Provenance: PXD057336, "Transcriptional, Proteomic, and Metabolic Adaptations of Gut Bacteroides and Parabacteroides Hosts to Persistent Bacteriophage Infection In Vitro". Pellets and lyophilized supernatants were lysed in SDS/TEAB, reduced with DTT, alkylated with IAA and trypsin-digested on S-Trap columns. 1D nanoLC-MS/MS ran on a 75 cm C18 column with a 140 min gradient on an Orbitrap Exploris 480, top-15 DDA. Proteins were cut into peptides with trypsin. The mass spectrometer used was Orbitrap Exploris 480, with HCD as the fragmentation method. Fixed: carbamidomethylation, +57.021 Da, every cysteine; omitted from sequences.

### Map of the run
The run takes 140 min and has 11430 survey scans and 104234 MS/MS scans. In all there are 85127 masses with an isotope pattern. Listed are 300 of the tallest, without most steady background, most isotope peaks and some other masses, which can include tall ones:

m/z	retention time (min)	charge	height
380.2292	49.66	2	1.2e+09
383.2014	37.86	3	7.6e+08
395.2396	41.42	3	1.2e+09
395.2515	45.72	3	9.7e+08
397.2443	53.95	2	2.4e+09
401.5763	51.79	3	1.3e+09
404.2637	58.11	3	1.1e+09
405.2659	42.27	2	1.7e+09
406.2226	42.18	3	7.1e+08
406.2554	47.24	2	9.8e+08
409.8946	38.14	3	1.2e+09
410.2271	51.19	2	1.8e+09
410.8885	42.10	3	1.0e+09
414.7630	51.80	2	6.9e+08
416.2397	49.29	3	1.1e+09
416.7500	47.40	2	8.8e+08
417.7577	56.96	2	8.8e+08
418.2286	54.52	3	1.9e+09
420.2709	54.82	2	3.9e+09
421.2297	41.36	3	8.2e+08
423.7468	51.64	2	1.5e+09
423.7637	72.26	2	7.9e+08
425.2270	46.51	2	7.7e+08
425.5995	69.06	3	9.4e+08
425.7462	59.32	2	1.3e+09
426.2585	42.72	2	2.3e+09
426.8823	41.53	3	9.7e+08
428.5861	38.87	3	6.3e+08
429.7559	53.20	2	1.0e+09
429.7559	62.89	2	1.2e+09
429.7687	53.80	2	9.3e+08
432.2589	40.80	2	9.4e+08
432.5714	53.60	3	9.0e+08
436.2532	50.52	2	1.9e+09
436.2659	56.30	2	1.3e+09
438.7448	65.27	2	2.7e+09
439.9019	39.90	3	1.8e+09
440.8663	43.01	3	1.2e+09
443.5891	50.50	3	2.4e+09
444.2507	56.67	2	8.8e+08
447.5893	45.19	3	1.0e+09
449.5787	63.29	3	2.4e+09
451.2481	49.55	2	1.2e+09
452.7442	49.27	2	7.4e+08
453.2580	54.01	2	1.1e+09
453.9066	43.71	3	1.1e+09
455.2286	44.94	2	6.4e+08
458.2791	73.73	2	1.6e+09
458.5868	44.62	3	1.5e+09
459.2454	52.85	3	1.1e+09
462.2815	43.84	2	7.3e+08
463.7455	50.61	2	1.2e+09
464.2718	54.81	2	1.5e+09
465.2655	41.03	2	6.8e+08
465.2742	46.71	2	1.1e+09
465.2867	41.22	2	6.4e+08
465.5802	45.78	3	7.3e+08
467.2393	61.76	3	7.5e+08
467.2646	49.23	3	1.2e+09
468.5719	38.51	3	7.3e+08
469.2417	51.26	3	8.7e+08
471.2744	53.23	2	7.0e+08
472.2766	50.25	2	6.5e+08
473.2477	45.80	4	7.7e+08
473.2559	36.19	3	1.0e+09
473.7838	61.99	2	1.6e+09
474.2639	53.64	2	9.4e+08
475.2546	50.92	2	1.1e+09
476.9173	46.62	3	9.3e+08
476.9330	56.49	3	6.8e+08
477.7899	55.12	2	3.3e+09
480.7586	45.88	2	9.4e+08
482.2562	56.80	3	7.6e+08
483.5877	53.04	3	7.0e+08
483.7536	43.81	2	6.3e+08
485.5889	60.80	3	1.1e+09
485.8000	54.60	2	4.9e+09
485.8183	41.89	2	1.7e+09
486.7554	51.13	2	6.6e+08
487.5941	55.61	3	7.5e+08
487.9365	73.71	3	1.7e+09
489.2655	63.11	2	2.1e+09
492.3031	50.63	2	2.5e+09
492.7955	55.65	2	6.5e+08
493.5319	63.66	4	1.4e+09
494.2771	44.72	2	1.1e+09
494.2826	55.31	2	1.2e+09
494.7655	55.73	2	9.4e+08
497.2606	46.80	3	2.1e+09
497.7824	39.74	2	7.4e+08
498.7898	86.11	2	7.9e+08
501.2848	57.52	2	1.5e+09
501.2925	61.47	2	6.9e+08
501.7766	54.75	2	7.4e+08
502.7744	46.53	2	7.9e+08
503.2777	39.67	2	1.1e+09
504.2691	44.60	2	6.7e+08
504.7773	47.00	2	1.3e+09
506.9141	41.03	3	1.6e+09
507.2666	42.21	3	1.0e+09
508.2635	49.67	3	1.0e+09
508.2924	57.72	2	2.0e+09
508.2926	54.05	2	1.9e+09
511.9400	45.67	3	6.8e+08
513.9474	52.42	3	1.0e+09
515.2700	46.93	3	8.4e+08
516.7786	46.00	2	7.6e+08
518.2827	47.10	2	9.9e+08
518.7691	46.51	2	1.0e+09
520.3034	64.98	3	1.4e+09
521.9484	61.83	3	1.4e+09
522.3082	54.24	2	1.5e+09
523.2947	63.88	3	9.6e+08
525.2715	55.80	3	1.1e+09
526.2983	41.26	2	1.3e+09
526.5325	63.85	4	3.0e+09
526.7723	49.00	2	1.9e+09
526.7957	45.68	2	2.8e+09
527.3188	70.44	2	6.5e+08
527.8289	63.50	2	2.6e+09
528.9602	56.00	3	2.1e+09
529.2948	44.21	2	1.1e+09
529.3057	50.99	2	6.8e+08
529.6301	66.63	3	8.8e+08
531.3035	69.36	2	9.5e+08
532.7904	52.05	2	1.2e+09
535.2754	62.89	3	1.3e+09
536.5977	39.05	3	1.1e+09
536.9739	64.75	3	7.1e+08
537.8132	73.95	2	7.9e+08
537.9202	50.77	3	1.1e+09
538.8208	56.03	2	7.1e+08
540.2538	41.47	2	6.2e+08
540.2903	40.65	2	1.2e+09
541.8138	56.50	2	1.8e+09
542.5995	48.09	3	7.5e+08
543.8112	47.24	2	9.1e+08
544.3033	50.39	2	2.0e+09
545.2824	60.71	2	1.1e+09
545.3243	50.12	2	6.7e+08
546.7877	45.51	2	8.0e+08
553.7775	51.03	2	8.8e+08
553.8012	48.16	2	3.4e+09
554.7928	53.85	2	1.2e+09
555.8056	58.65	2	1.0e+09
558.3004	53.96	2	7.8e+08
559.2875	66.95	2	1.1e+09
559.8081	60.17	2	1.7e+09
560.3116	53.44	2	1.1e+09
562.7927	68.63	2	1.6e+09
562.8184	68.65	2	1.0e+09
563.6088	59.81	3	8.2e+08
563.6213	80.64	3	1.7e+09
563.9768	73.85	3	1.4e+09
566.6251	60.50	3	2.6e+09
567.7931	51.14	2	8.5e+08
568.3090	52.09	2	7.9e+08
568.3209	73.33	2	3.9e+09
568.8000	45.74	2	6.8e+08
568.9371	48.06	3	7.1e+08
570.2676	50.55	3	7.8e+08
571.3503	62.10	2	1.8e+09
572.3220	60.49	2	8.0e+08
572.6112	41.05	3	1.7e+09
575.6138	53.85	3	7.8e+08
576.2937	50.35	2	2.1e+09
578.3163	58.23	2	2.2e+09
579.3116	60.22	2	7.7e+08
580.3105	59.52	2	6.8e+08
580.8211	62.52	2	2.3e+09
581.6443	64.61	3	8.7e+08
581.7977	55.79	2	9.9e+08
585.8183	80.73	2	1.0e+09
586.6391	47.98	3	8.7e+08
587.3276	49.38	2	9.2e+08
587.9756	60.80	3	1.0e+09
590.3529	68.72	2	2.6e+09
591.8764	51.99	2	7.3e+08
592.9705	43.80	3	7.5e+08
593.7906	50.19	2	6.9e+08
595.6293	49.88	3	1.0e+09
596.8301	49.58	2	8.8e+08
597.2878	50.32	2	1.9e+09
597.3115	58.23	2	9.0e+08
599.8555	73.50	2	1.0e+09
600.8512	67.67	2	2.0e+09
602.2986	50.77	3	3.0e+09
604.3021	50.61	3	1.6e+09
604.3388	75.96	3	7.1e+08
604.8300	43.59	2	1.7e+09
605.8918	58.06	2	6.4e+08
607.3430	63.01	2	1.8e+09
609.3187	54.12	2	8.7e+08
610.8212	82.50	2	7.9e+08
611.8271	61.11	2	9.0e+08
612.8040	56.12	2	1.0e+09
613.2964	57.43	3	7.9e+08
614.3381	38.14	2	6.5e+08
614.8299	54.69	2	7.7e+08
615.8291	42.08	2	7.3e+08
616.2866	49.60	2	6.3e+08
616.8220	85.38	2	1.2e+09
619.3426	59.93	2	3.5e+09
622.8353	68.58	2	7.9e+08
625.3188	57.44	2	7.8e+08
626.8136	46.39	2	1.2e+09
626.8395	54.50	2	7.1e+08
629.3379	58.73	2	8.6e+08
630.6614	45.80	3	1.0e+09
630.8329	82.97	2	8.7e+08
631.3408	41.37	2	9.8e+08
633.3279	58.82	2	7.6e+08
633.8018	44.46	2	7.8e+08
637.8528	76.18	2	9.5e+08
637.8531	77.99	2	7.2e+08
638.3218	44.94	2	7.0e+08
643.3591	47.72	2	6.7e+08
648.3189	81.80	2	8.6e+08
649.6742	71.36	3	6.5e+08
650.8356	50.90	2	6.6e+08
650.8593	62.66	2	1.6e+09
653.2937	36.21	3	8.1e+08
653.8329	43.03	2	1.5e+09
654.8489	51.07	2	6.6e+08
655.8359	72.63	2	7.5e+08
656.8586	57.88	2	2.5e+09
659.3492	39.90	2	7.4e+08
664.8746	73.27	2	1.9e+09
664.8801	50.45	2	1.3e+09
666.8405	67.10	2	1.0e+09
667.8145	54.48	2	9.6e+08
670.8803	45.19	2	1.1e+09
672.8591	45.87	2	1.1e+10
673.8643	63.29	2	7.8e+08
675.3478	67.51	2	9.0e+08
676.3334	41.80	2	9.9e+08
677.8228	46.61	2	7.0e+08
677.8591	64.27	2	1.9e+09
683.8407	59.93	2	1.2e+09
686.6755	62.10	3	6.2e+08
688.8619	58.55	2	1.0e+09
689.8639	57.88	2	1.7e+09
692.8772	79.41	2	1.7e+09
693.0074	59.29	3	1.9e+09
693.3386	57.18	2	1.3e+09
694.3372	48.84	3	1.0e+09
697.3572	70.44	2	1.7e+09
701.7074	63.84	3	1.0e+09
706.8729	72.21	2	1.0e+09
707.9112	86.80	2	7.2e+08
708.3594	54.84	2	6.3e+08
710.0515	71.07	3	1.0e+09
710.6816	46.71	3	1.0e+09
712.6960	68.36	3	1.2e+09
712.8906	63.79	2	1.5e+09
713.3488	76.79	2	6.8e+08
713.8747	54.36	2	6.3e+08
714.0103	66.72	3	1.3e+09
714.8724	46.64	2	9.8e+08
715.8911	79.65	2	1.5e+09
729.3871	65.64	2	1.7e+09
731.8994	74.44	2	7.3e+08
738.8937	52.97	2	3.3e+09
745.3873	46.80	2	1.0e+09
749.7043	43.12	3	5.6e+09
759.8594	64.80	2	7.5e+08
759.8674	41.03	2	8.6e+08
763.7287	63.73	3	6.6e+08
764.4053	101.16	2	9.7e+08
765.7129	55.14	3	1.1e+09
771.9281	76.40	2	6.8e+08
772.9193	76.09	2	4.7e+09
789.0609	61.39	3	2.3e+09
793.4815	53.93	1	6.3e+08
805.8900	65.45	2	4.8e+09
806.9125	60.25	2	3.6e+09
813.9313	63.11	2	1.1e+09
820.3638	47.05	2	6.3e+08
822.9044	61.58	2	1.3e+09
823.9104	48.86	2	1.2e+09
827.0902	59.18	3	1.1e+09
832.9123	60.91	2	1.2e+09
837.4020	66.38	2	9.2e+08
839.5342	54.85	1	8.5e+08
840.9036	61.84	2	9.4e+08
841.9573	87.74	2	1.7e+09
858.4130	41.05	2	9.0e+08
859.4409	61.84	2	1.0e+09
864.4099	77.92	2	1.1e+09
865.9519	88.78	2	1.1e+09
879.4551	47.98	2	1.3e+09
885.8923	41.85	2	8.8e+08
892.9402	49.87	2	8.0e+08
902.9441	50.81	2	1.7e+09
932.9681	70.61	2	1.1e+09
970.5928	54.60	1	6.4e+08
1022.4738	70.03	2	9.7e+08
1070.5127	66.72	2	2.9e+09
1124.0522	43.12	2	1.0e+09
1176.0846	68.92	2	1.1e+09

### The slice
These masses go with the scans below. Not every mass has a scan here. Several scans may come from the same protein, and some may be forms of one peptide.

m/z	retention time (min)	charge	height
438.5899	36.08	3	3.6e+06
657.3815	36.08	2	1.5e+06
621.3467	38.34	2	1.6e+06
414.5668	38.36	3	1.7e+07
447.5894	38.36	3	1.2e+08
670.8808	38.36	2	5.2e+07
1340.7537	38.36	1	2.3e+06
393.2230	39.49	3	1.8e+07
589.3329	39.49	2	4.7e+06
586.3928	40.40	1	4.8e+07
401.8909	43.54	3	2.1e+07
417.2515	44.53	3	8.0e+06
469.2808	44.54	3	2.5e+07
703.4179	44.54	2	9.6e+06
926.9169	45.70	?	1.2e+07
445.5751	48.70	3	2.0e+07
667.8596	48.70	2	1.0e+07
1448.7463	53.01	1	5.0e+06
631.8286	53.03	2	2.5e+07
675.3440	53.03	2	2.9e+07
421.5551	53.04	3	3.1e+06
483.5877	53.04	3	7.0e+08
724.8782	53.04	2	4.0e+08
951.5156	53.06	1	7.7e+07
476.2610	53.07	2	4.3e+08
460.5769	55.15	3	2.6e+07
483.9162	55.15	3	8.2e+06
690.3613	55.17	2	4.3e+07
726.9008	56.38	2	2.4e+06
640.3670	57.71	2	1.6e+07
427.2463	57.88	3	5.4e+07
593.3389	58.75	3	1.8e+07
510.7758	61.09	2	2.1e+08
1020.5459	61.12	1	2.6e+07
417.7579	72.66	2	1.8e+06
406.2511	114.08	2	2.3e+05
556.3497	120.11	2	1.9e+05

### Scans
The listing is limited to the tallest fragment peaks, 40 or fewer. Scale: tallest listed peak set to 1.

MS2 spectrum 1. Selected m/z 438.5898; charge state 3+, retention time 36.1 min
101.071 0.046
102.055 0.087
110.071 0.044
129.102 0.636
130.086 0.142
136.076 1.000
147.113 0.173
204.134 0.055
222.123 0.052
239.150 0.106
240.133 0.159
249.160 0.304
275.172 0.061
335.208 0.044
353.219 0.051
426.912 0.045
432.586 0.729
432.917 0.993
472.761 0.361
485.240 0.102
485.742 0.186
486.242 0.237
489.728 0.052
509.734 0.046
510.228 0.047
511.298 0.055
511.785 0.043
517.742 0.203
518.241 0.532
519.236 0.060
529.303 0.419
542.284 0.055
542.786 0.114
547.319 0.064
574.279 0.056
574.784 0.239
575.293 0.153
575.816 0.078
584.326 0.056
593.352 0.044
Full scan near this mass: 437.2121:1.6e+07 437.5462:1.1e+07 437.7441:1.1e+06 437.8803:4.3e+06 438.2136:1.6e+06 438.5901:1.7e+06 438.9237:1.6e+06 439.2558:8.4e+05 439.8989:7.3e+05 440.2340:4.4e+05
Ions assigned: y1 at 147.113; y2 at 204.134; y3 at 275.172; y9^2 at 472.761; y10^2 at 529.303; y11^2 at 593.352; b11^2 at 584.326; y1-18 at 129.102; y1-17 at 130.086; b2-18 at 239.150; b2-17 at 240.133; b3-17 at 353.219; b9-18^2 at 511.298; b9-17^2 at 511.785; b11-17^2 at 575.816; a1 at 101.071; prec-18^3 at 432.586; prec-17^3 at 432.917; immonium E at 102.055
Potential peptides: {"QKLAAERIEAGK": "near certain"}
Protein: Large ribosomal subunit protein uL1 (rplA, A0AAQ0RRW4, Bacteroides intestinalis)

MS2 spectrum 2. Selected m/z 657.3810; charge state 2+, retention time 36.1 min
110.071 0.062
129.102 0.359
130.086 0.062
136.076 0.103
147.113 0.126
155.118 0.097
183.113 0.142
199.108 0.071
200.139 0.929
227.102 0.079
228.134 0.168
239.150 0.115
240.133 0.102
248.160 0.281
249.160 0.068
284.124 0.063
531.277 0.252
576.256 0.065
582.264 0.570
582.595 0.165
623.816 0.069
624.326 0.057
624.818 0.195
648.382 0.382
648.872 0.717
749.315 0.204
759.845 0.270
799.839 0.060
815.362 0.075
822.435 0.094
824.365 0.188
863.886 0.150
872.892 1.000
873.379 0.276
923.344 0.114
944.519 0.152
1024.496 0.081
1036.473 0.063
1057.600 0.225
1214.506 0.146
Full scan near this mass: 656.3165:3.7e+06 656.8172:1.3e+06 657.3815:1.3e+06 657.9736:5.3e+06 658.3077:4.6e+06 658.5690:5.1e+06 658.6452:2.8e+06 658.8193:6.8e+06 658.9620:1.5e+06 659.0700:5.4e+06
Ions assigned: y1 at 147.113; y9 at 944.519; y10 at 1057.600; y1-18 at 129.102; y1-17 at 130.086; b2-18 at 239.150; b2-17 at 240.133; b6-17 at 624.326; prec-18^2 at 648.382; prec-17^2 at 648.872
Potential peptides: {"QKLAAERIEAGK": "very likely"}
Protein: Large ribosomal subunit protein uL1 (rplA, A0AAQ0RRW4, Bacteroides intestinalis)

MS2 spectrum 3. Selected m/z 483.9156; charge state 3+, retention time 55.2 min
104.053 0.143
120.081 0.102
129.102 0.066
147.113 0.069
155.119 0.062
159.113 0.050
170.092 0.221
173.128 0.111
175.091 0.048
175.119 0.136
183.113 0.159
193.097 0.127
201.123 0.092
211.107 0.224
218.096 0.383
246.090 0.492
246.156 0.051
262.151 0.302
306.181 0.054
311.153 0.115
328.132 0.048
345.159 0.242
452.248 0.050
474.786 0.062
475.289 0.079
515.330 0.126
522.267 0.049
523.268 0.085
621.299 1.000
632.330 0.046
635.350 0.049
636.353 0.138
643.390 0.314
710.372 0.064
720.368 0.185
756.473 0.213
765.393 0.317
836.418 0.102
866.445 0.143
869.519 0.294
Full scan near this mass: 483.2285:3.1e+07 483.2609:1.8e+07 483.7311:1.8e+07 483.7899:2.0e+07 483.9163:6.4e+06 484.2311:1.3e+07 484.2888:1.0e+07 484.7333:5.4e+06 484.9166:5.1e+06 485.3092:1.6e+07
Ions assigned: y1 at 147.113; y11^2 at 632.330; y1-18 at 129.102; y2-17 at 201.123; a2 at 159.113; a3 at 306.181; immonium F at 120.081
Potential peptides: {"VSFGVDQIRDN[+0.9840]AK": "long shot"}
Protein: Large ribosomal subunit protein uL1 (rplA, A0AAQ0RRW4, Bacteroides intestinalis), if the peptide is right

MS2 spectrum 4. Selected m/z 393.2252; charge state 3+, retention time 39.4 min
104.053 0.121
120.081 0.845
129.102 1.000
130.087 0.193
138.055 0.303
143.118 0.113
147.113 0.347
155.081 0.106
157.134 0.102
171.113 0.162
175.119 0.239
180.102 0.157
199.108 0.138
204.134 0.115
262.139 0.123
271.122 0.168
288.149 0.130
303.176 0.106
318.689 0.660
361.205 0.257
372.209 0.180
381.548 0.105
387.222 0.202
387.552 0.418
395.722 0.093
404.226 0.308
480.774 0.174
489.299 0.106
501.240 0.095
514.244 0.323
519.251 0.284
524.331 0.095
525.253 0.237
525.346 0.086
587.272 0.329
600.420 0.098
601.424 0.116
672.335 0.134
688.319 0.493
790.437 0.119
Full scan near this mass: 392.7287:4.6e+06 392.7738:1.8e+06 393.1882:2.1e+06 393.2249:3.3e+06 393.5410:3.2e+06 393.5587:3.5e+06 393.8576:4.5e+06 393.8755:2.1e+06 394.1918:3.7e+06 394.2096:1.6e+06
Ions assigned: y1 at 147.113; y2 at 262.139; y3 at 361.205; y4 at 489.299; y5^2 at 318.689; y1-18 at 129.102; y1-17 at 130.087; b6-17 at 672.335; prec-18^3 at 387.222; prec-17^3 at 387.552; immonium F at 120.081
Potential peptides: {"QGKIDFKVDK": "near certain"}
Protein: Large ribosomal subunit protein uL1 (rplA, A0AAQ0RRW4, Bacteroides intestinalis)

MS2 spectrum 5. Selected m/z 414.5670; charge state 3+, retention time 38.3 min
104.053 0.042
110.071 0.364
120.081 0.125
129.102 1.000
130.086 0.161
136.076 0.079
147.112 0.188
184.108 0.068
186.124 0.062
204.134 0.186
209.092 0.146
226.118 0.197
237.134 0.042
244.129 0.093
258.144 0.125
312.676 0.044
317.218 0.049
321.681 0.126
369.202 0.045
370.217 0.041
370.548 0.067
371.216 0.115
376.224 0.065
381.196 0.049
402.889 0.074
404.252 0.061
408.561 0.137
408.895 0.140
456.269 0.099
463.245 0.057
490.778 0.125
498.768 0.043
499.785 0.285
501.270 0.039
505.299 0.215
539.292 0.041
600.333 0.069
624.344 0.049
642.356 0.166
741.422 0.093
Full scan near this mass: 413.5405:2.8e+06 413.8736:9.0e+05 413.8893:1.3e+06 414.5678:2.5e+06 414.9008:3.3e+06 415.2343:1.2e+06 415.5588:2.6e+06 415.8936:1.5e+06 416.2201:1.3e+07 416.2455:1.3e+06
Ions assigned: y1 at 147.112; y2 at 204.134; y3 at 317.218; y4 at 404.252; y5 at 505.299; y6 at 642.356; y6^2 at 321.681; y7 at 741.422; y7^2 at 371.216; y9^2 at 456.269; y10^2 at 499.785; y11^3 at 376.224; b2 at 244.129; b5 at 501.270; b6 at 600.333; b7^2 at 369.202; b9^2 at 463.245; y1-18 at 129.102; y1-17 at 130.086; y2-18 at 186.124; y6-18 at 624.344; y6-18^2 at 312.676; y10-18^2 at 490.778; b2-18 at 226.118; b11-18^2 at 539.292; prec-18^3 at 408.561; prec-17^3 at 408.895; int(VH) at 237.134; int(SGI) at 258.144; immonium H at 110.071
Potential peptides: {"DKSGIVHTSIGK": "near certain"}
Protein: Large ribosomal subunit protein uL1 (rplA, A0AAQ0RRW4, Bacteroides intestinalis)

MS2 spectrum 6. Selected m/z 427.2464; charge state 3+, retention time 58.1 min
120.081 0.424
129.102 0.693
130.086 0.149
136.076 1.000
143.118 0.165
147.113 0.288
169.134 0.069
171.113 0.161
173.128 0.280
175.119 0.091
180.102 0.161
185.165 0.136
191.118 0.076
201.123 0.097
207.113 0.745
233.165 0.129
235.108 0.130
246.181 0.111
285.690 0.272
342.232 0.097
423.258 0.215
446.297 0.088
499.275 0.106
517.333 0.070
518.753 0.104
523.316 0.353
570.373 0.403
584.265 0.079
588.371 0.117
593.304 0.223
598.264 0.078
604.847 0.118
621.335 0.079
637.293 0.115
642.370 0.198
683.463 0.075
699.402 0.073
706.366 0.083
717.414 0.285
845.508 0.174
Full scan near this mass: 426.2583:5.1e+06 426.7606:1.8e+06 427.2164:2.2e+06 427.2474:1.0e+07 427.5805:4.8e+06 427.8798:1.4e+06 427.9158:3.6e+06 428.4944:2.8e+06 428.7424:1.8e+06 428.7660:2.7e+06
Ions assigned: y1 at 147.113; y2 at 246.181; y4 at 446.297; y5 at 517.333; y6 at 588.371; y7 at 717.414; y8 at 845.508; y8^2 at 423.258; y10^2 at 523.316; y11^2 at 604.847; b2 at 235.108; y1-18 at 129.102; y1-17 at 130.086; y7-18 at 699.402; a2 at 207.113; int(SL-28) at 173.128; int(SL) at 201.123; immonium Y at 136.076
Potential peptides: {"AYSLKEAASLVK": "near certain"}
Protein: Large ribosomal subunit protein uL1 (rplA, A0AAQ0RRW4, Bacteroides intestinalis)

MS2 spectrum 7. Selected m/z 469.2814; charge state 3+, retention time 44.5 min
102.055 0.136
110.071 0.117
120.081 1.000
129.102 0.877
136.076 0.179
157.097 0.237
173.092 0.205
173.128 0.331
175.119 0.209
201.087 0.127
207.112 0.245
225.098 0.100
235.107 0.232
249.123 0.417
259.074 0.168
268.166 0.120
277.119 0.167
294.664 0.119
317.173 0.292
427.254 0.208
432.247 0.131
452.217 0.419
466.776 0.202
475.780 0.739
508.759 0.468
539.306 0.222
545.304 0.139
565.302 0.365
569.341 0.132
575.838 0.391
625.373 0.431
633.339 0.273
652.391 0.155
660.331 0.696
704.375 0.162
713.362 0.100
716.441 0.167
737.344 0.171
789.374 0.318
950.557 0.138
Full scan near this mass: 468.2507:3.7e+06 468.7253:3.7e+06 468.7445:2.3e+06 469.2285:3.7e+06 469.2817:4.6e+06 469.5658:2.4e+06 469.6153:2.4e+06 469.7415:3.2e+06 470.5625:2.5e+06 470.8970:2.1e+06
Ions assigned: y1 at 175.119; y7 at 716.441; y8^2 at 427.254; y9 at 950.557; y9^2 at 475.780; y11^2 at 575.838; y12^2 at 625.373; b2 at 157.097; y9-18^2 at 466.776; a2 at 129.102; immonium H at 110.071
Potential peptides: {"GVVSLPHGTGKVVR": "very likely"}
Protein: Large ribosomal subunit protein uL1 (rplA, A0AAQ0RRW4, Bacteroides intestinalis)

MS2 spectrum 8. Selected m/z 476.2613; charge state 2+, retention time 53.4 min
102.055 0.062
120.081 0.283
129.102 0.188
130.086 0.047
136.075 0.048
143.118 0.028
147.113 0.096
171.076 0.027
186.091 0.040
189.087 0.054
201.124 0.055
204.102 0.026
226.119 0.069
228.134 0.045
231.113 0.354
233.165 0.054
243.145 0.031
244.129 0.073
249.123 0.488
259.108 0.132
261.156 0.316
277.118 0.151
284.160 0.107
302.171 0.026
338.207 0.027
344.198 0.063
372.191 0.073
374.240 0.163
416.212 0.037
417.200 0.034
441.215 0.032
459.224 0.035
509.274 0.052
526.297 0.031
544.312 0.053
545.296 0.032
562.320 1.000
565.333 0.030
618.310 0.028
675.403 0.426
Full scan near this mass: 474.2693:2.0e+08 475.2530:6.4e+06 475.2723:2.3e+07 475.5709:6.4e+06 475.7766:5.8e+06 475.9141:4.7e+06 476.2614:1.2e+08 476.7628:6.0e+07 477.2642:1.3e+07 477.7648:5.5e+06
Ions assigned: y1 at 147.113; y2 at 261.156; y3 at 374.240; y5 at 562.320; y6 at 675.403; y6^2 at 338.207; b2 at 277.118; y1-18 at 129.102; y1-17 at 130.086; y2-18 at 243.145; y2-17 at 244.129; y5-18 at 544.312; y5-17 at 545.296; b2-18 at 259.108; b3-18 at 372.191; b4-18 at 459.224; a1 at 102.055; a2 at 249.123; int(ST-18) at 171.076; int(ST) at 189.087; int(IS) at 201.124; int(LN) at 228.134; int(IST-18) at 284.160; int(IST) at 302.171; int(STLN) at 416.212; immonium F at 120.081
Potential peptides: {"EFISTLNK": "near certain"}
Protein: Large ribosomal subunit protein uL1 (rplA, A0AAQ0RRW4, Bacteroides intestinalis)

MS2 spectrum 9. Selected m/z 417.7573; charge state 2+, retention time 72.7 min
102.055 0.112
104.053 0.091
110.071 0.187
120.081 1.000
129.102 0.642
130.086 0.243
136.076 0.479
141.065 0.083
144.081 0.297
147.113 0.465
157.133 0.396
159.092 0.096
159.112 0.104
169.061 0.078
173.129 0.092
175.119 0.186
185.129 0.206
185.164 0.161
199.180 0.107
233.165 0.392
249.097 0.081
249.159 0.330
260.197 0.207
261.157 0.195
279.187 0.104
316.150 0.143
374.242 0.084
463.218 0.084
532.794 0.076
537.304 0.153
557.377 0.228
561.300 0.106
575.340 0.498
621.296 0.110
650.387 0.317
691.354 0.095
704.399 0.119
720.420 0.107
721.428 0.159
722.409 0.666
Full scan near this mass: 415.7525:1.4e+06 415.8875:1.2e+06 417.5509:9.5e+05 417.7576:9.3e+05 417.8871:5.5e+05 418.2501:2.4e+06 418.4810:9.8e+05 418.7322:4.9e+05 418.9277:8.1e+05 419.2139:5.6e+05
Ions assigned: none
Potential peptides: no peptide assigned

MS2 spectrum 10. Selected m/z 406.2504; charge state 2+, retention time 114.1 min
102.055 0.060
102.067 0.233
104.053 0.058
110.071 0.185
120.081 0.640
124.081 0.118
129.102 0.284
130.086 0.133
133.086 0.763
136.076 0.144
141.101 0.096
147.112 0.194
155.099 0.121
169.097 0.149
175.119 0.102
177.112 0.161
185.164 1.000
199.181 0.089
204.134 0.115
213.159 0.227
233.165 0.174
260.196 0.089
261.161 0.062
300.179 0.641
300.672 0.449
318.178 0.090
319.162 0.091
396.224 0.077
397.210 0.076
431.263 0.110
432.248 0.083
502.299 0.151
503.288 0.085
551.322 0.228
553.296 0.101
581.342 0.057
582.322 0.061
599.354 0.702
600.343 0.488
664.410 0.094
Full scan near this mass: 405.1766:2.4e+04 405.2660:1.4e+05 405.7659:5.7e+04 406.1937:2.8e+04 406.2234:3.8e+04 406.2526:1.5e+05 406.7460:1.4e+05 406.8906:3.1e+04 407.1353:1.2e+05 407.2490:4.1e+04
Ions assigned: none
Potential peptides: none found

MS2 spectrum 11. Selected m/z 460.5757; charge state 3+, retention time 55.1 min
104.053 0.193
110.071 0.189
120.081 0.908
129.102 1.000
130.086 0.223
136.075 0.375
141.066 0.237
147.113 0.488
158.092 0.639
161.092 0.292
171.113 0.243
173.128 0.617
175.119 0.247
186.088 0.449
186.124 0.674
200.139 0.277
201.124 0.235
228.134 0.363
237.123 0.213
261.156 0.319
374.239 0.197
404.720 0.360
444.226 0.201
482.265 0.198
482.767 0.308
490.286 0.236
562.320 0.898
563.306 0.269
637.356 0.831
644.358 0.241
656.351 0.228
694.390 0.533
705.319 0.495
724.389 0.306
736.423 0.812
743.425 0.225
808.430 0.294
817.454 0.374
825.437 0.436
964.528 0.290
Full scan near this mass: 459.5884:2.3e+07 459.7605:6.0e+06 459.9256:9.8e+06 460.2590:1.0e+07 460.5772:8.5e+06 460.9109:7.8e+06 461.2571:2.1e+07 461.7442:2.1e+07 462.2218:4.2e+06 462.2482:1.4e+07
Relative to scan 8, the neutral mass is about 428.20 Da heavier. Shared peaks include that scan's y1, y2, y3 and y5. Shifted by that mass: scan 8's b2 to 705.319 (b6 here).
Ions assigned: y1 at 147.113; y2 at 261.156; y3 at 374.239; y5 at 562.320; b6 at 705.319; y1-18 at 129.102; y1-17 at 130.086; immonium F at 120.081
Potential peptides: {"DNAKEFISTLNK": "very likely"}
Protein: Large ribosomal subunit protein uL1 (rplA, A0AAQ0RRW4, Bacteroides intestinalis)

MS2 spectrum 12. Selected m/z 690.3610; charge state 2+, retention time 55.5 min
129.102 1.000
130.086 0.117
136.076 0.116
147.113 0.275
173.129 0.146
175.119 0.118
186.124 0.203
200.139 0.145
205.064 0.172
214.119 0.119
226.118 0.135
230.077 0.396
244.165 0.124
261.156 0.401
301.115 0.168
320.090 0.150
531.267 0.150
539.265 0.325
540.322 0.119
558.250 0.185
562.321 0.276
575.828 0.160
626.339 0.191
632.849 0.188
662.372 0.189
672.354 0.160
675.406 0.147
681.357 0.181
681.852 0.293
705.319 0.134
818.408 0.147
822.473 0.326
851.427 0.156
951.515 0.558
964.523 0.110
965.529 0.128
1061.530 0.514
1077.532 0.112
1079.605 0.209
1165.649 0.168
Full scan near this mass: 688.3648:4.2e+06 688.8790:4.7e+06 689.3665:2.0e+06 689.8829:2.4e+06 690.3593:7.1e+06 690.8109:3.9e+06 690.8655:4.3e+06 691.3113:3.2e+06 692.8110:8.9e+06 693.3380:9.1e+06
Same neutral mass as scan 11, in a different charge state and at about the same time. The peaks in common include that scan's b6, y1, y2 and y5.
Ions assigned: y1 at 147.113; y2 at 261.156; y5 at 562.321; y6 at 675.406; y7 at 822.473; y8 at 951.515; y9 at 1079.605; y10^2 at 575.828; y11^2 at 632.849; b2 at 230.077; b3 at 301.115; b5 at 558.250; b6 at 705.319; b7 at 818.408; y1-18 at 129.102; y1-17 at 130.086; prec-18^2 at 681.357; prec-17^2 at 681.852; int(AK) at 200.139
Potential peptides: {"DNAKEFISTLNK": "near certain"}
Protein: Large ribosomal subunit protein uL1 (rplA, A0AAQ0RRW4, Bacteroides intestinalis)

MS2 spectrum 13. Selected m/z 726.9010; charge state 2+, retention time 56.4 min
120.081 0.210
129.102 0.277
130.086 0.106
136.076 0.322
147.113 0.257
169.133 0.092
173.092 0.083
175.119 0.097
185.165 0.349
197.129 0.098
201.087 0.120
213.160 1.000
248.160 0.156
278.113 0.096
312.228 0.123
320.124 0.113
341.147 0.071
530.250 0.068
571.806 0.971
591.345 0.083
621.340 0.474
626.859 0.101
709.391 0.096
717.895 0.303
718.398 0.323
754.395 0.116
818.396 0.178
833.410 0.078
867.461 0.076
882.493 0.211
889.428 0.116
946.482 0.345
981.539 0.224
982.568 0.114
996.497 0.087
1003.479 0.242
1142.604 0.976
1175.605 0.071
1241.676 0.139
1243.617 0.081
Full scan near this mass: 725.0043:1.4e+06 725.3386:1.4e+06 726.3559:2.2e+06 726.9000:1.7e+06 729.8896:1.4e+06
Ions assigned: y1 at 147.113; y2 at 248.160; y6 at 754.395; y7 at 882.493; y10^2 at 591.345; y11^2 at 626.859; b2 at 201.087; y1-18 at 129.102; y1-17 at 130.086; b4-18 at 341.147; a2 at 173.092; prec-18^2 at 717.895; immonium Y at 136.076; prec-18^2+i at 718.398
Potential peptides: {"EAASLVKEITYTK": "near certain"}
Protein: Large ribosomal subunit protein uL1 (rplA, A0AAQ0RRW4, Bacteroides intestinalis)
Probable second peptide in the scan: IVVPVKEGENIEK, charge 2, m/z 727.42; its peaks: b2 at 213.160; b3 at 312.228; y8 at 946.482; y10 at 1142.604; y11 at 1241.676

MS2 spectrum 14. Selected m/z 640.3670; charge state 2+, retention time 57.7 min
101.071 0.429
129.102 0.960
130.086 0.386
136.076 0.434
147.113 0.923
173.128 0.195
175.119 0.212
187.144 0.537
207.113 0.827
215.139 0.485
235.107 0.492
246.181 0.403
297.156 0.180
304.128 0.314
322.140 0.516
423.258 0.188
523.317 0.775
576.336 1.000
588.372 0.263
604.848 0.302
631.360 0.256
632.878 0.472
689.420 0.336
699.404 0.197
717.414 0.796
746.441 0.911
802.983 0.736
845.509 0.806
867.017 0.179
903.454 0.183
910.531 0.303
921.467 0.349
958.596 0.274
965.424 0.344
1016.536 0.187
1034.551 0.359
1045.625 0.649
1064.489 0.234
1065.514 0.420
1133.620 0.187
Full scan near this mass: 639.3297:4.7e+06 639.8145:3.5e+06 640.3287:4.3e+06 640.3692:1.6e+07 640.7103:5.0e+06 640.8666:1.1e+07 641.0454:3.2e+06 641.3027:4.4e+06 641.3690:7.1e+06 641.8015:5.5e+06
Same neutral mass as scan 6, in a different charge state and at about the same time. The peaks in common include scan 6's y1, y2, y6, y7, y8, y8^2, y10^2 and y11^2.
Ions assigned: y1 at 147.113; y2 at 246.181; y6 at 588.372; y7 at 717.414; y8 at 845.509; y8^2 at 423.258; y9 at 958.596; y10 at 1045.625; y10^2 at 523.317; y11^2 at 604.848; b2 at 235.107; b3 at 322.140; b9 at 921.467; b10 at 1034.551; b11 at 1133.620; y1-18 at 129.102; y1-17 at 130.086; y7-18 at 699.404; b3-18 at 304.128; b9-18 at 903.454; b10-18 at 1016.536; a2 at 207.113; prec-18^2 at 631.360; immonium Y at 136.076
Potential peptides: {"AYSLKEAASLVK": "near certain"}
Protein: Large ribosomal subunit protein uL1 (rplA, A0AAQ0RRW4, Bacteroides intestinalis)

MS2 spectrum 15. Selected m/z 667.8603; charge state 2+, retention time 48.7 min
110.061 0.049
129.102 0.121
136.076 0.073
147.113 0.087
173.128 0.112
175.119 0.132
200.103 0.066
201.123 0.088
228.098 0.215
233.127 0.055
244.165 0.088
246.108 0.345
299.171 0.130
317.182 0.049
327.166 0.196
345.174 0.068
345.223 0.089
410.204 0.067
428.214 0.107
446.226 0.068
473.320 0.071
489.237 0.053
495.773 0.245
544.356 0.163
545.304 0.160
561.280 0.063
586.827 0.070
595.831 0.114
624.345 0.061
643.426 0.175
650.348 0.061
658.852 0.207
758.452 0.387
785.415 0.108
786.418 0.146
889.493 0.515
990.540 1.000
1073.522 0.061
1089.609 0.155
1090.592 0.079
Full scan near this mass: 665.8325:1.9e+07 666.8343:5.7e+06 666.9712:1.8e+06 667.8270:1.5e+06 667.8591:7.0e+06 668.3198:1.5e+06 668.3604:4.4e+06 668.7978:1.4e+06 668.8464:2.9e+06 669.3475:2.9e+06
Ions assigned: y1 at 175.119; y3 at 345.223; y4 at 473.320; y5 at 544.356; y6 at 643.426; y7 at 758.452; y8 at 889.493; y9 at 990.540; y9^2 at 495.773; y10 at 1089.609; y10^2 at 545.304; y11^2 at 595.831; y12^2 at 624.345; b3 at 246.108; b4 at 345.174; b5 at 446.226; y11-18^2 at 586.827; b3-18 at 228.098; b4-18 at 327.166; b5-18 at 428.214; a4 at 317.182; prec-18^2 at 658.852; int(TV-28) at 173.128; int(TV) at 201.123
Potential peptides: {"SGTVTMDVAKAVR": "near certain"}
Protein: Large ribosomal subunit protein uL1 (rplA, A0AAQ0RRW4, Bacteroides intestinalis)

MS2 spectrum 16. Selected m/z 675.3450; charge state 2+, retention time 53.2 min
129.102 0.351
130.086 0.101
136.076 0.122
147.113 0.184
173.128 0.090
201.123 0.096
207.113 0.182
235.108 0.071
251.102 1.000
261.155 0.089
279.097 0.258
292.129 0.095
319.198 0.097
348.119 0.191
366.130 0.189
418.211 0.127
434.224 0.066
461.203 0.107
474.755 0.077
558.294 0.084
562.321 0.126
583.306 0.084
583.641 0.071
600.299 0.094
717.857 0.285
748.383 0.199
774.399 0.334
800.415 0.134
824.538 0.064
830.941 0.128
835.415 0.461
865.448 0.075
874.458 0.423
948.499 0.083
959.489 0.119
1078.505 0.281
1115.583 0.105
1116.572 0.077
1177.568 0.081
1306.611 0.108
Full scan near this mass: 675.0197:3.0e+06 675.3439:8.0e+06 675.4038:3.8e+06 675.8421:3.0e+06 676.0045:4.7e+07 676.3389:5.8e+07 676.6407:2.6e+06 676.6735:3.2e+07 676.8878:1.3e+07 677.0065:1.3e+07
Ions assigned: y1 at 147.113; y8 at 959.489; y10 at 1115.583; y10^2 at 558.294; b2 at 235.108; b3 at 292.129; y1-18 at 129.102; y1-17 at 130.086; y2-17 at 201.123; a2 at 207.113
Potential peptides: {"SFGVDQIRDNAK": "likely"}
Protein: Large ribosomal subunit protein uL1 (rplA, A0AAQ0RRW4, Bacteroides intestinalis), if the peptide is right

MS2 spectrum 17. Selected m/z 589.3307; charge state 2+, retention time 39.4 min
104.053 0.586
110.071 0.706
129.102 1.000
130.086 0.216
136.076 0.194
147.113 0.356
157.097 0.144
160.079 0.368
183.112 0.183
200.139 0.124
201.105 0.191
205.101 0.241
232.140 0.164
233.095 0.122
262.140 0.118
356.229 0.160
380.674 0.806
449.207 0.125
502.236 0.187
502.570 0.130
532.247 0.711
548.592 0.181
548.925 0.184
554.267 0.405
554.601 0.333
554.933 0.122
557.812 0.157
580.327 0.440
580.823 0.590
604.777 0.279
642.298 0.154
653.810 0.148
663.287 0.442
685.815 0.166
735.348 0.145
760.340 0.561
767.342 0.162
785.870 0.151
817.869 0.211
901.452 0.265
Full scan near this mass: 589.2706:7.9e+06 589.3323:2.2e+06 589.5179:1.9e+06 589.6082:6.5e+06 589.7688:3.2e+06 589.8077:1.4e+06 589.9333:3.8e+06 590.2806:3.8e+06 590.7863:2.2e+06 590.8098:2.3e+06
Ions assigned: y1 at 147.113; y2 at 262.140; y1-18 at 129.102; y1-17 at 130.086; prec-18^2 at 580.327; prec-17^2 at 580.823
Potential peptides: {"QGKIDFKVDK": "toss-up"}
Protein: Large ribosomal subunit protein uL1 (rplA, A0AAQ0RRW4, Bacteroides intestinalis), if the peptide is right

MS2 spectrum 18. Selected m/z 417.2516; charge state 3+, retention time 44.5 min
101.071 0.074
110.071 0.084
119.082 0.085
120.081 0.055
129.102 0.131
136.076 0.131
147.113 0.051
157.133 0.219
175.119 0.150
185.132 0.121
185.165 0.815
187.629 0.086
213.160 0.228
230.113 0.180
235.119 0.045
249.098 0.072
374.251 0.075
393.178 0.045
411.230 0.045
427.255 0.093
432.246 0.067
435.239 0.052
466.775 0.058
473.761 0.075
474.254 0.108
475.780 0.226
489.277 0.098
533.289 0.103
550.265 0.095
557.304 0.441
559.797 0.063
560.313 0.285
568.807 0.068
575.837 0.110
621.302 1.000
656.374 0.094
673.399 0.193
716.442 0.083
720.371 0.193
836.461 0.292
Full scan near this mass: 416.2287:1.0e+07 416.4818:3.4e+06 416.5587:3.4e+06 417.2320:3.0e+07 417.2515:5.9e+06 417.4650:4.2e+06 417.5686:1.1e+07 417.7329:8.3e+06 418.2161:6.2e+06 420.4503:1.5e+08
Compared with scan 7, this peptide measures about 156.09 Da lighter. The two peak together, so the shorter may have broken off the longer in the ion source. The peaks in common include scan 7's y1, y7, y8^2, y9^2 and y11^2.
Ions assigned: y1 at 175.119; y7 at 716.442; y8^2 at 427.255; y9^2 at 475.780; y11^2 at 575.837; y9-18^2 at 466.775; immonium H at 110.071
Potential peptides: {"VSLPHGTGKVVR": "very likely"}
Protein: Large ribosomal subunit protein uL1 (rplA, A0AAQ0RRW4, Bacteroides intestinalis)

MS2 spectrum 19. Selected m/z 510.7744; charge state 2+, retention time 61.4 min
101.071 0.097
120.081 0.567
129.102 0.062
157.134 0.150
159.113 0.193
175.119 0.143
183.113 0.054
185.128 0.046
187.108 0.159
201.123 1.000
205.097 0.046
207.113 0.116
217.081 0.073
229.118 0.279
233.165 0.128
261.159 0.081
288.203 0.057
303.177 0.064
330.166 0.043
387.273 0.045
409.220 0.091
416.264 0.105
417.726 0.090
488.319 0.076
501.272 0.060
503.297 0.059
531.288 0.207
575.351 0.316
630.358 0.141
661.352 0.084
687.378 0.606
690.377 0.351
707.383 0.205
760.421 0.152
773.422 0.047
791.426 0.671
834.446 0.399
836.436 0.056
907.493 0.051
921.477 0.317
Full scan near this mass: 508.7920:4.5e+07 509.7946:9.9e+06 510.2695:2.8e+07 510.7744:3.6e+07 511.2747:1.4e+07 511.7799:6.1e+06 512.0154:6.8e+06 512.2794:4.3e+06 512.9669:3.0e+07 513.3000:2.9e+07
Ions assigned: y1 at 175.119; y2 at 288.203; y3 at 416.264; y4 at 531.288; y5 at 630.358; y6 at 687.378; y7 at 834.446; y7^2 at 417.726; y8 at 921.477; b2 at 187.108; a2 at 159.113; int(FG) at 205.097; immonium Q at 101.071; immonium F at 120.081
Potential peptides: {"VSFGVDQIR": "very likely"}
Protein: Large ribosomal subunit protein uL1 (rplA, A0AAQ0RRW4, Bacteroides intestinalis)

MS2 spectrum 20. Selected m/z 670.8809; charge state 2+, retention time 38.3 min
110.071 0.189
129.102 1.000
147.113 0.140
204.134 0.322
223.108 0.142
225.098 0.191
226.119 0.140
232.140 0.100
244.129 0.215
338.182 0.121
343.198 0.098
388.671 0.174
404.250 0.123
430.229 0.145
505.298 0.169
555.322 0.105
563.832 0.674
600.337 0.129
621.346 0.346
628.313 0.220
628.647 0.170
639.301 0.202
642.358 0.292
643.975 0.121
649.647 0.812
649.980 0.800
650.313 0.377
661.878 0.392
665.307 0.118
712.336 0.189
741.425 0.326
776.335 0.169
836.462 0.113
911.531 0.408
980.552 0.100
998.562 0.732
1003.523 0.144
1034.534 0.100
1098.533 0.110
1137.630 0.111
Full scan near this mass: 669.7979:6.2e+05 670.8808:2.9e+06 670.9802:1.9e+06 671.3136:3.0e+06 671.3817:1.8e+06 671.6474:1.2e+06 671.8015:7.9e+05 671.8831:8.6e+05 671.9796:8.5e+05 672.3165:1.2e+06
Compared with scan 5, the neutral mass is about 99.07 Da heavier. The two peak together, so the shorter may have broken off the longer in the ion source. The peaks in common include scan 5's y1, y2, y4, y5, y6 and y7. Shifted by that mass: scan 5's b2 to 343.198 (b3 here), b5 to 600.337 (b6 here).
Ions assigned: y1 at 147.113; y2 at 204.134; y4 at 404.250; y5 at 505.298; y6 at 642.358; y7 at 741.425; y9 at 911.531; y10 at 998.562; y11^2 at 563.832; y12^2 at 621.346; b3 at 343.198; b4 at 430.229; b6 at 600.337; b8 at 836.462; b11 at 1137.630; y1-18 at 129.102; y10-18 at 980.552; y11-17^2 at 555.322; prec-18^2 at 661.878; int(DK) at 244.129; int(VHT) at 338.182; immonium H at 110.071
Potential peptides: {"VDKSGIVHTSIGK": "near certain"}
Protein: Large ribosomal subunit protein uL1 (rplA, A0AAQ0RRW4, Bacteroides intestinalis)

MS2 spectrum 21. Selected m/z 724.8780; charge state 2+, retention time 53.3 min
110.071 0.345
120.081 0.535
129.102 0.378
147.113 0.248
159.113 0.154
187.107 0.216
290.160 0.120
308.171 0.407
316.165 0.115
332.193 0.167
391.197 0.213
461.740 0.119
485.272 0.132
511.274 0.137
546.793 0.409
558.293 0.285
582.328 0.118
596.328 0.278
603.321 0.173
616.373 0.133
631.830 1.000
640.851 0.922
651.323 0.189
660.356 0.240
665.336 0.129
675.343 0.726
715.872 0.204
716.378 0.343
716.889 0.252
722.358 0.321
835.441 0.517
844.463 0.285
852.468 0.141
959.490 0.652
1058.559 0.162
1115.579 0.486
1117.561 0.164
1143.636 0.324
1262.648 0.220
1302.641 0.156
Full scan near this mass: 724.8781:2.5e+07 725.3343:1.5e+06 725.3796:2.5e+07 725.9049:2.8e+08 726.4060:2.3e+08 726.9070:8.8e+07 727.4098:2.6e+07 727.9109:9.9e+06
Against scan 19, this peptide measures about 428.21 Da heavier. The peaks in common include scan 19's b2. Moved by the same mass: that scan's y1 to 603.321 (y5 here), y3 to 844.463 (y7 here), y4 to 959.490 (y8 here), y5 to 1058.559 (y9 here), y6 to 1115.579 (y10 here).
Ions assigned: y1 at 147.113; y3 at 332.193; y5 at 603.321; y7 at 844.463; y8 at 959.490; y9 at 1058.559; y10 at 1115.579; y10^2 at 558.293; y11 at 1262.648; y11^2 at 631.830; y12^2 at 675.343; b2 at 187.107; b4 at 391.197; b10 at 1117.561; b12 at 1302.641; y1-18 at 129.102; b3-18 at 316.165; a2 at 159.113; prec-18^2 at 715.872; immonium F at 120.081; prec-18^2+i at 716.378
Potential peptides: {"VSFGVDQIRDNAK": "near certain"}
Protein: Large ribosomal subunit protein uL1 (rplA, A0AAQ0RRW4, Bacteroides intestinalis)

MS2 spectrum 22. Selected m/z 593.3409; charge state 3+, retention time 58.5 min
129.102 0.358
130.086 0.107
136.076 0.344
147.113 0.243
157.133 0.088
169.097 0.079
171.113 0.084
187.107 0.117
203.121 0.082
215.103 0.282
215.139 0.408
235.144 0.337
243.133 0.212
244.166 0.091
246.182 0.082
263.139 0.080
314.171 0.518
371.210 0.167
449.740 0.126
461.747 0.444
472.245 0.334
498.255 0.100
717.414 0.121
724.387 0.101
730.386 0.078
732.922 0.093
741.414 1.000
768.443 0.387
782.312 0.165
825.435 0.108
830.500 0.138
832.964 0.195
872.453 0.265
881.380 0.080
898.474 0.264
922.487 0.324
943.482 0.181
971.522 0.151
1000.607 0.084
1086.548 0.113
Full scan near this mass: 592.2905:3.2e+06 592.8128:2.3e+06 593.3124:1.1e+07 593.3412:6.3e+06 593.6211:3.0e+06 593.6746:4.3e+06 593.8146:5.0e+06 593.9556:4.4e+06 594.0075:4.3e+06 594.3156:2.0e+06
Compared with scan 14, the neutral mass is about 498.28 Da heavier. Recurring here: that scan's y1, y2 and y7.
Ions assigned: y1 at 147.113; y2 at 246.182; y7 at 717.414; y14^2 at 732.922; y15^2 at 768.443; y16^2 at 832.964; b2 at 243.133; b3 at 314.171; y1-18 at 129.102; y1-17 at 130.086; a2 at 215.139; immonium Y at 136.076
Potential peptides: {"IEAGKAYSLKEAASLVK": "very likely"}
Protein: Large ribosomal subunit protein uL1 (rplA, A0AAQ0RRW4, Bacteroides intestinalis)
Probable second peptide in the scan: HLGPDM[+15.9949]DVPAGDIGVGGR, charge 3, m/z 593.62; its peaks: y8 at 730.386; b7 at 782.312; b8 at 881.380; y10 at 898.474

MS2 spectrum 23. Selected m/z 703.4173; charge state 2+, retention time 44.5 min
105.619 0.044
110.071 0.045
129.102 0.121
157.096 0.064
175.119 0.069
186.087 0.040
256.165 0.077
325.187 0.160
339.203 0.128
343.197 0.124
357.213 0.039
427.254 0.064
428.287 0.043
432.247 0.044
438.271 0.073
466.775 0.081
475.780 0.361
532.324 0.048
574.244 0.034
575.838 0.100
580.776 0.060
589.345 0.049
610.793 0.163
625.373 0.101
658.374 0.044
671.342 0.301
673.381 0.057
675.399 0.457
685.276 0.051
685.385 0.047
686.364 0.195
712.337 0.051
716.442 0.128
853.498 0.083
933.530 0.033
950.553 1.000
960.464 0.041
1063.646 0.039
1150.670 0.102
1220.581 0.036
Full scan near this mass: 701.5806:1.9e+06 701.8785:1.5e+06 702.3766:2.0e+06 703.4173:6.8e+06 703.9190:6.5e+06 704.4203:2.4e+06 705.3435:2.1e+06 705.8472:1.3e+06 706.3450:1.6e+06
The same neutral mass as scan 7, at another charge and at about the same time. The peaks in common include scan 7's b2, y1, y7, y8^2, y9, y9^2, y11^2 and y12^2.
Ions assigned: y1 at 175.119; y7 at 716.442; y8 at 853.498; y8^2 at 427.254; y9 at 950.553; y9^2 at 475.780; y10 at 1063.646; y10^2 at 532.324; y11 at 1150.670; y11^2 at 575.838; y12^2 at 625.373; b2 at 157.096; b3 at 256.165; b4 at 343.197; y9-17 at 933.530; y9-18^2 at 466.775; b4-18 at 325.187; b5-18 at 438.271; a2 at 129.102; immonium H at 110.071
Potential peptides: {"GVVSLPHGTGKVVR": "near certain"}
Protein: Large ribosomal subunit protein uL1 (rplA, A0AAQ0RRW4, Bacteroides intestinalis)

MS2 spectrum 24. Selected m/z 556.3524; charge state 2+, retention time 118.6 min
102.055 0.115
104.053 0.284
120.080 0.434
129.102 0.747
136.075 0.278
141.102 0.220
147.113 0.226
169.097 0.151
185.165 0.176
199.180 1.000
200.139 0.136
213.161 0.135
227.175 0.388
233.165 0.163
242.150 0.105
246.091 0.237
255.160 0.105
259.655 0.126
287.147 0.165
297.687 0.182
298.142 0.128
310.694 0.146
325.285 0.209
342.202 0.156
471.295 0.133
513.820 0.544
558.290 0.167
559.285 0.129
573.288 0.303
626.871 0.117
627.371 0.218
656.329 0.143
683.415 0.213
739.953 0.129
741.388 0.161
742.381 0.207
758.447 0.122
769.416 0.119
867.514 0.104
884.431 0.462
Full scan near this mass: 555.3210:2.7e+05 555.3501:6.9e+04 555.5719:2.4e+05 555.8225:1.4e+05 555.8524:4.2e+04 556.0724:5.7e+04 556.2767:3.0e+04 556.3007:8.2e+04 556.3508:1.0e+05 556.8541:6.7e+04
Ions assigned: none
Potential peptides: no peptide assigned

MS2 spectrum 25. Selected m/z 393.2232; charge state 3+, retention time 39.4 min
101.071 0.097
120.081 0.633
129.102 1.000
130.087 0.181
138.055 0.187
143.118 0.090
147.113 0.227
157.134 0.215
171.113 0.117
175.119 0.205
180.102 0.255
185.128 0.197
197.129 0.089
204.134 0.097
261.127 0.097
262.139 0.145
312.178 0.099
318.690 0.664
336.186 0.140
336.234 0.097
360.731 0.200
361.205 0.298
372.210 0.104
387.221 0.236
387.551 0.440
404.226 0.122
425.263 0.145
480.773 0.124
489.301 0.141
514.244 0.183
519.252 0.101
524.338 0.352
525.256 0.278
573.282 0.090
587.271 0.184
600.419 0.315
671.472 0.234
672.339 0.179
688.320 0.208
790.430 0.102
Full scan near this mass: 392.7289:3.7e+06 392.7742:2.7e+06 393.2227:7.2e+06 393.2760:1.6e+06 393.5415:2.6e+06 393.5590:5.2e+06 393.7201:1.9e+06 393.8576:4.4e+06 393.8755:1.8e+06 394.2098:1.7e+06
The same precursor as scan 4 and at about the same time. The peaks in common include that scan's y1, y2, y3, y4 and y5^2.
Ions assigned: y1 at 147.113; y2 at 262.139; y3 at 361.205; y4 at 489.301; y5^2 at 318.690; y1-18 at 129.102; y1-17 at 130.087; b6-17 at 672.339; a1 at 101.071; prec-18^3 at 387.221; prec-17^3 at 387.551; immonium F at 120.081
Potential peptides: {"QGKIDFKVDK": "near certain"}
Protein: Large ribosomal subunit protein uL1 (rplA, A0AAQ0RRW4, Bacteroides intestinalis)

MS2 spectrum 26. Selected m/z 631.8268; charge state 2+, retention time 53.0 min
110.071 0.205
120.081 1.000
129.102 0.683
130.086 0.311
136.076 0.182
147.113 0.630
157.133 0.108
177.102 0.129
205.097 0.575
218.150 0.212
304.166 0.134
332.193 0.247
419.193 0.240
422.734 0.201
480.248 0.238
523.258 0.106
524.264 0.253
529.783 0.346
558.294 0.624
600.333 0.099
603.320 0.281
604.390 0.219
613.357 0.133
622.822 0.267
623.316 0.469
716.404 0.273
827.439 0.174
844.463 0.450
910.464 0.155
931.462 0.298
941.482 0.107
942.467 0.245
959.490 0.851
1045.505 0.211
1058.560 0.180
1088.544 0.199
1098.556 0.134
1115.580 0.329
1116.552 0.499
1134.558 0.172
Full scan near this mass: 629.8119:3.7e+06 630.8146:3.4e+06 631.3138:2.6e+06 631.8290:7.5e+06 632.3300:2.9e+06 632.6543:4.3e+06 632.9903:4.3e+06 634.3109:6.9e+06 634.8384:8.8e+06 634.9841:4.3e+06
Against scan 21, the neutral mass is about 186.10 Da lighter. The two peak together, so the shorter may have broken off the longer in the ion source. Recurring here: scan 21's y1, y3, y5, y7, y8, y9, y10 and y10^2. Moved by the same mass: scan 21's b4 to 205.097 (b2 here), b10 to 931.462 (b8 here), b12 to 1116.552 (b10 here).
Ions assigned: y1 at 147.113; y2 at 218.150; y3 at 332.193; y5 at 603.320; y6 at 716.404; y7 at 844.463; y7^2 at 422.734; y8 at 959.490; y8^2 at 480.248; y9 at 1058.560; y9^2 at 529.783; y10 at 1115.580; y10^2 at 558.294; b2 at 205.097; b3 at 304.166; b4 at 419.193; b8 at 931.462; b9 at 1045.505; b9^2 at 523.258; b10 at 1116.552; y1-18 at 129.102; y1-17 at 130.086; y7-17 at 827.439; y8-18 at 941.482; y8-17 at 942.467; y10-17 at 1098.556; a2 at 177.102; a10 at 1088.544; prec-18^2 at 622.822; prec-17^2 at 623.316; immonium F at 120.081
Potential peptides: {"FGVDQIRDNAK": "near certain"}
Protein: Large ribosomal subunit protein uL1 (rplA, A0AAQ0RRW4, Bacteroides intestinalis)

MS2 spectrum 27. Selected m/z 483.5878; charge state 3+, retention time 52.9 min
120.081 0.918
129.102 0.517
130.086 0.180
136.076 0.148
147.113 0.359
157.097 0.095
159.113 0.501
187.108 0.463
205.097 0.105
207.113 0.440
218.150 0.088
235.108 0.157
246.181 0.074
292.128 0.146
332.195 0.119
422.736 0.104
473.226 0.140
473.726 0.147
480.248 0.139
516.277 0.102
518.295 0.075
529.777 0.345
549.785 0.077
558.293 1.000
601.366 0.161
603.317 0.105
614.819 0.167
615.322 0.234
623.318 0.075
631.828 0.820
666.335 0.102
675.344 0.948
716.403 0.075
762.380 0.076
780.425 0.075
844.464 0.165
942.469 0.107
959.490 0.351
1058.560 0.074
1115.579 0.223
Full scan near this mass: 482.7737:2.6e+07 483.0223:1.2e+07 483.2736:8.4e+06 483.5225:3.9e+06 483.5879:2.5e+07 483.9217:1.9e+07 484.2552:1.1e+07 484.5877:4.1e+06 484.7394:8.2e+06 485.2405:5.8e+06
Same neutral mass as scan 21, in a different charge state and at about the same time. Recurring here: scan 21's y5, y7, y8, y9, y10, y10^2, y11^2 and y12^2.
Ions assigned: y1 at 147.113; y2 at 218.150; y3 at 332.195; y5 at 603.317; y6 at 716.403; y7 at 844.464; y7^2 at 422.736; y8 at 959.490; y8^2 at 480.248; y9 at 1058.560; y10 at 1115.579; y10^2 at 558.293; y11^2 at 631.828; y12^2 at 675.344; b2 at 187.108; y1-18 at 129.102; y1-17 at 130.086; y8-17 at 942.469; y10-17^2 at 549.785; y11-17^2 at 623.318; y12-18^2 at 666.335; a2 at 159.113; int(GV) at 157.097; int(FG) at 205.097; int(SF-28) at 207.113; int(SF) at 235.108; int(SFG) at 292.128; immonium F at 120.081
Potential peptides: {"VSFGVDQIRDNAK": "near certain"}
Protein: Large ribosomal subunit protein uL1 (rplA, A0AAQ0RRW4, Bacteroides intestinalis)

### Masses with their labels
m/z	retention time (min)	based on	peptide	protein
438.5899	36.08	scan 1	QKLAAERIEAGK	rplA
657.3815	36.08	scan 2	QKLAAERIEAGK	rplA
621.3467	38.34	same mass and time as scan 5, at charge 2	DKSGIVHTSIGK	rplA
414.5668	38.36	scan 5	DKSGIVHTSIGK	rplA
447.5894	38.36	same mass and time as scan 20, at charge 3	VDKSGIVHTSIGK	rplA
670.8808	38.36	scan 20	VDKSGIVHTSIGK	rplA
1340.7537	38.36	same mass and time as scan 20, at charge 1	VDKSGIVHTSIGK	rplA
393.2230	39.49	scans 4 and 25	QGKIDFKVDK	rplA
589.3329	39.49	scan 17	QGKIDFKVDK (uncertain)	rplA, if the peptide is right
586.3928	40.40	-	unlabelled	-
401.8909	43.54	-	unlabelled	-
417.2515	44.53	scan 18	VSLPHGTGKVVR	rplA
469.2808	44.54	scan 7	GVVSLPHGTGKVVR	rplA
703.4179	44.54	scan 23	GVVSLPHGTGKVVR	rplA
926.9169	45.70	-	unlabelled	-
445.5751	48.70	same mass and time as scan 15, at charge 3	SGTVTMDVAKAVR	rplA
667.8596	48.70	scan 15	SGTVTMDVAKAVR	rplA
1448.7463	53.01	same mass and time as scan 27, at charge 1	VSFGVDQIRDNAK	rplA
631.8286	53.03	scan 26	FGVDQIRDNAK	rplA
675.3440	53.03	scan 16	SFGVDQIRDNAK (uncertain)	rplA, if the peptide is right
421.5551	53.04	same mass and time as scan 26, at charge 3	FGVDQIRDNAK	rplA
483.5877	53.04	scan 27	VSFGVDQIRDNAK	rplA
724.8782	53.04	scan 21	VSFGVDQIRDNAK	rplA
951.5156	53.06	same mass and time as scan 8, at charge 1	EFISTLNK	rplA
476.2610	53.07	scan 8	EFISTLNK	rplA
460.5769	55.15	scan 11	DNAKEFISTLNK	rplA
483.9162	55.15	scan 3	VSFGVDQIRDN[+0.9840]AK (only a guess)	rplA, if the peptide is right
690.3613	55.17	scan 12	DNAKEFISTLNK	rplA
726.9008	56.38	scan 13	EAASLVKEITYTK	rplA
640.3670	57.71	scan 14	AYSLKEAASLVK	rplA
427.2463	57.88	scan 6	AYSLKEAASLVK	rplA
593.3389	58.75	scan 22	IEAGKAYSLKEAASLVK	rplA
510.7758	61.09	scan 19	VSFGVDQIR	rplA
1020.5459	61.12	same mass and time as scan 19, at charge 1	VSFGVDQIR	rplA
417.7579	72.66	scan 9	unlabelled	-
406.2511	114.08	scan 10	unlabelled	-
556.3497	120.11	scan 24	unlabelled	-

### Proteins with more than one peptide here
- Scans 1, 2, 4, 5, 6, 7, 8, 11, 12, 13, 14, 15, 18, 19, 20, 21, 22, 23, 25, 26 and 27: 15 peptides of Large ribosomal subunit protein uL1 (rplA, A0AAQ0RRW4, Bacteroides intestinalis). These scans cover residues 8-37, 61-74, 142-154 and 158-198 of its 232 residues. Scans 3, 16 and 17 may belong here too.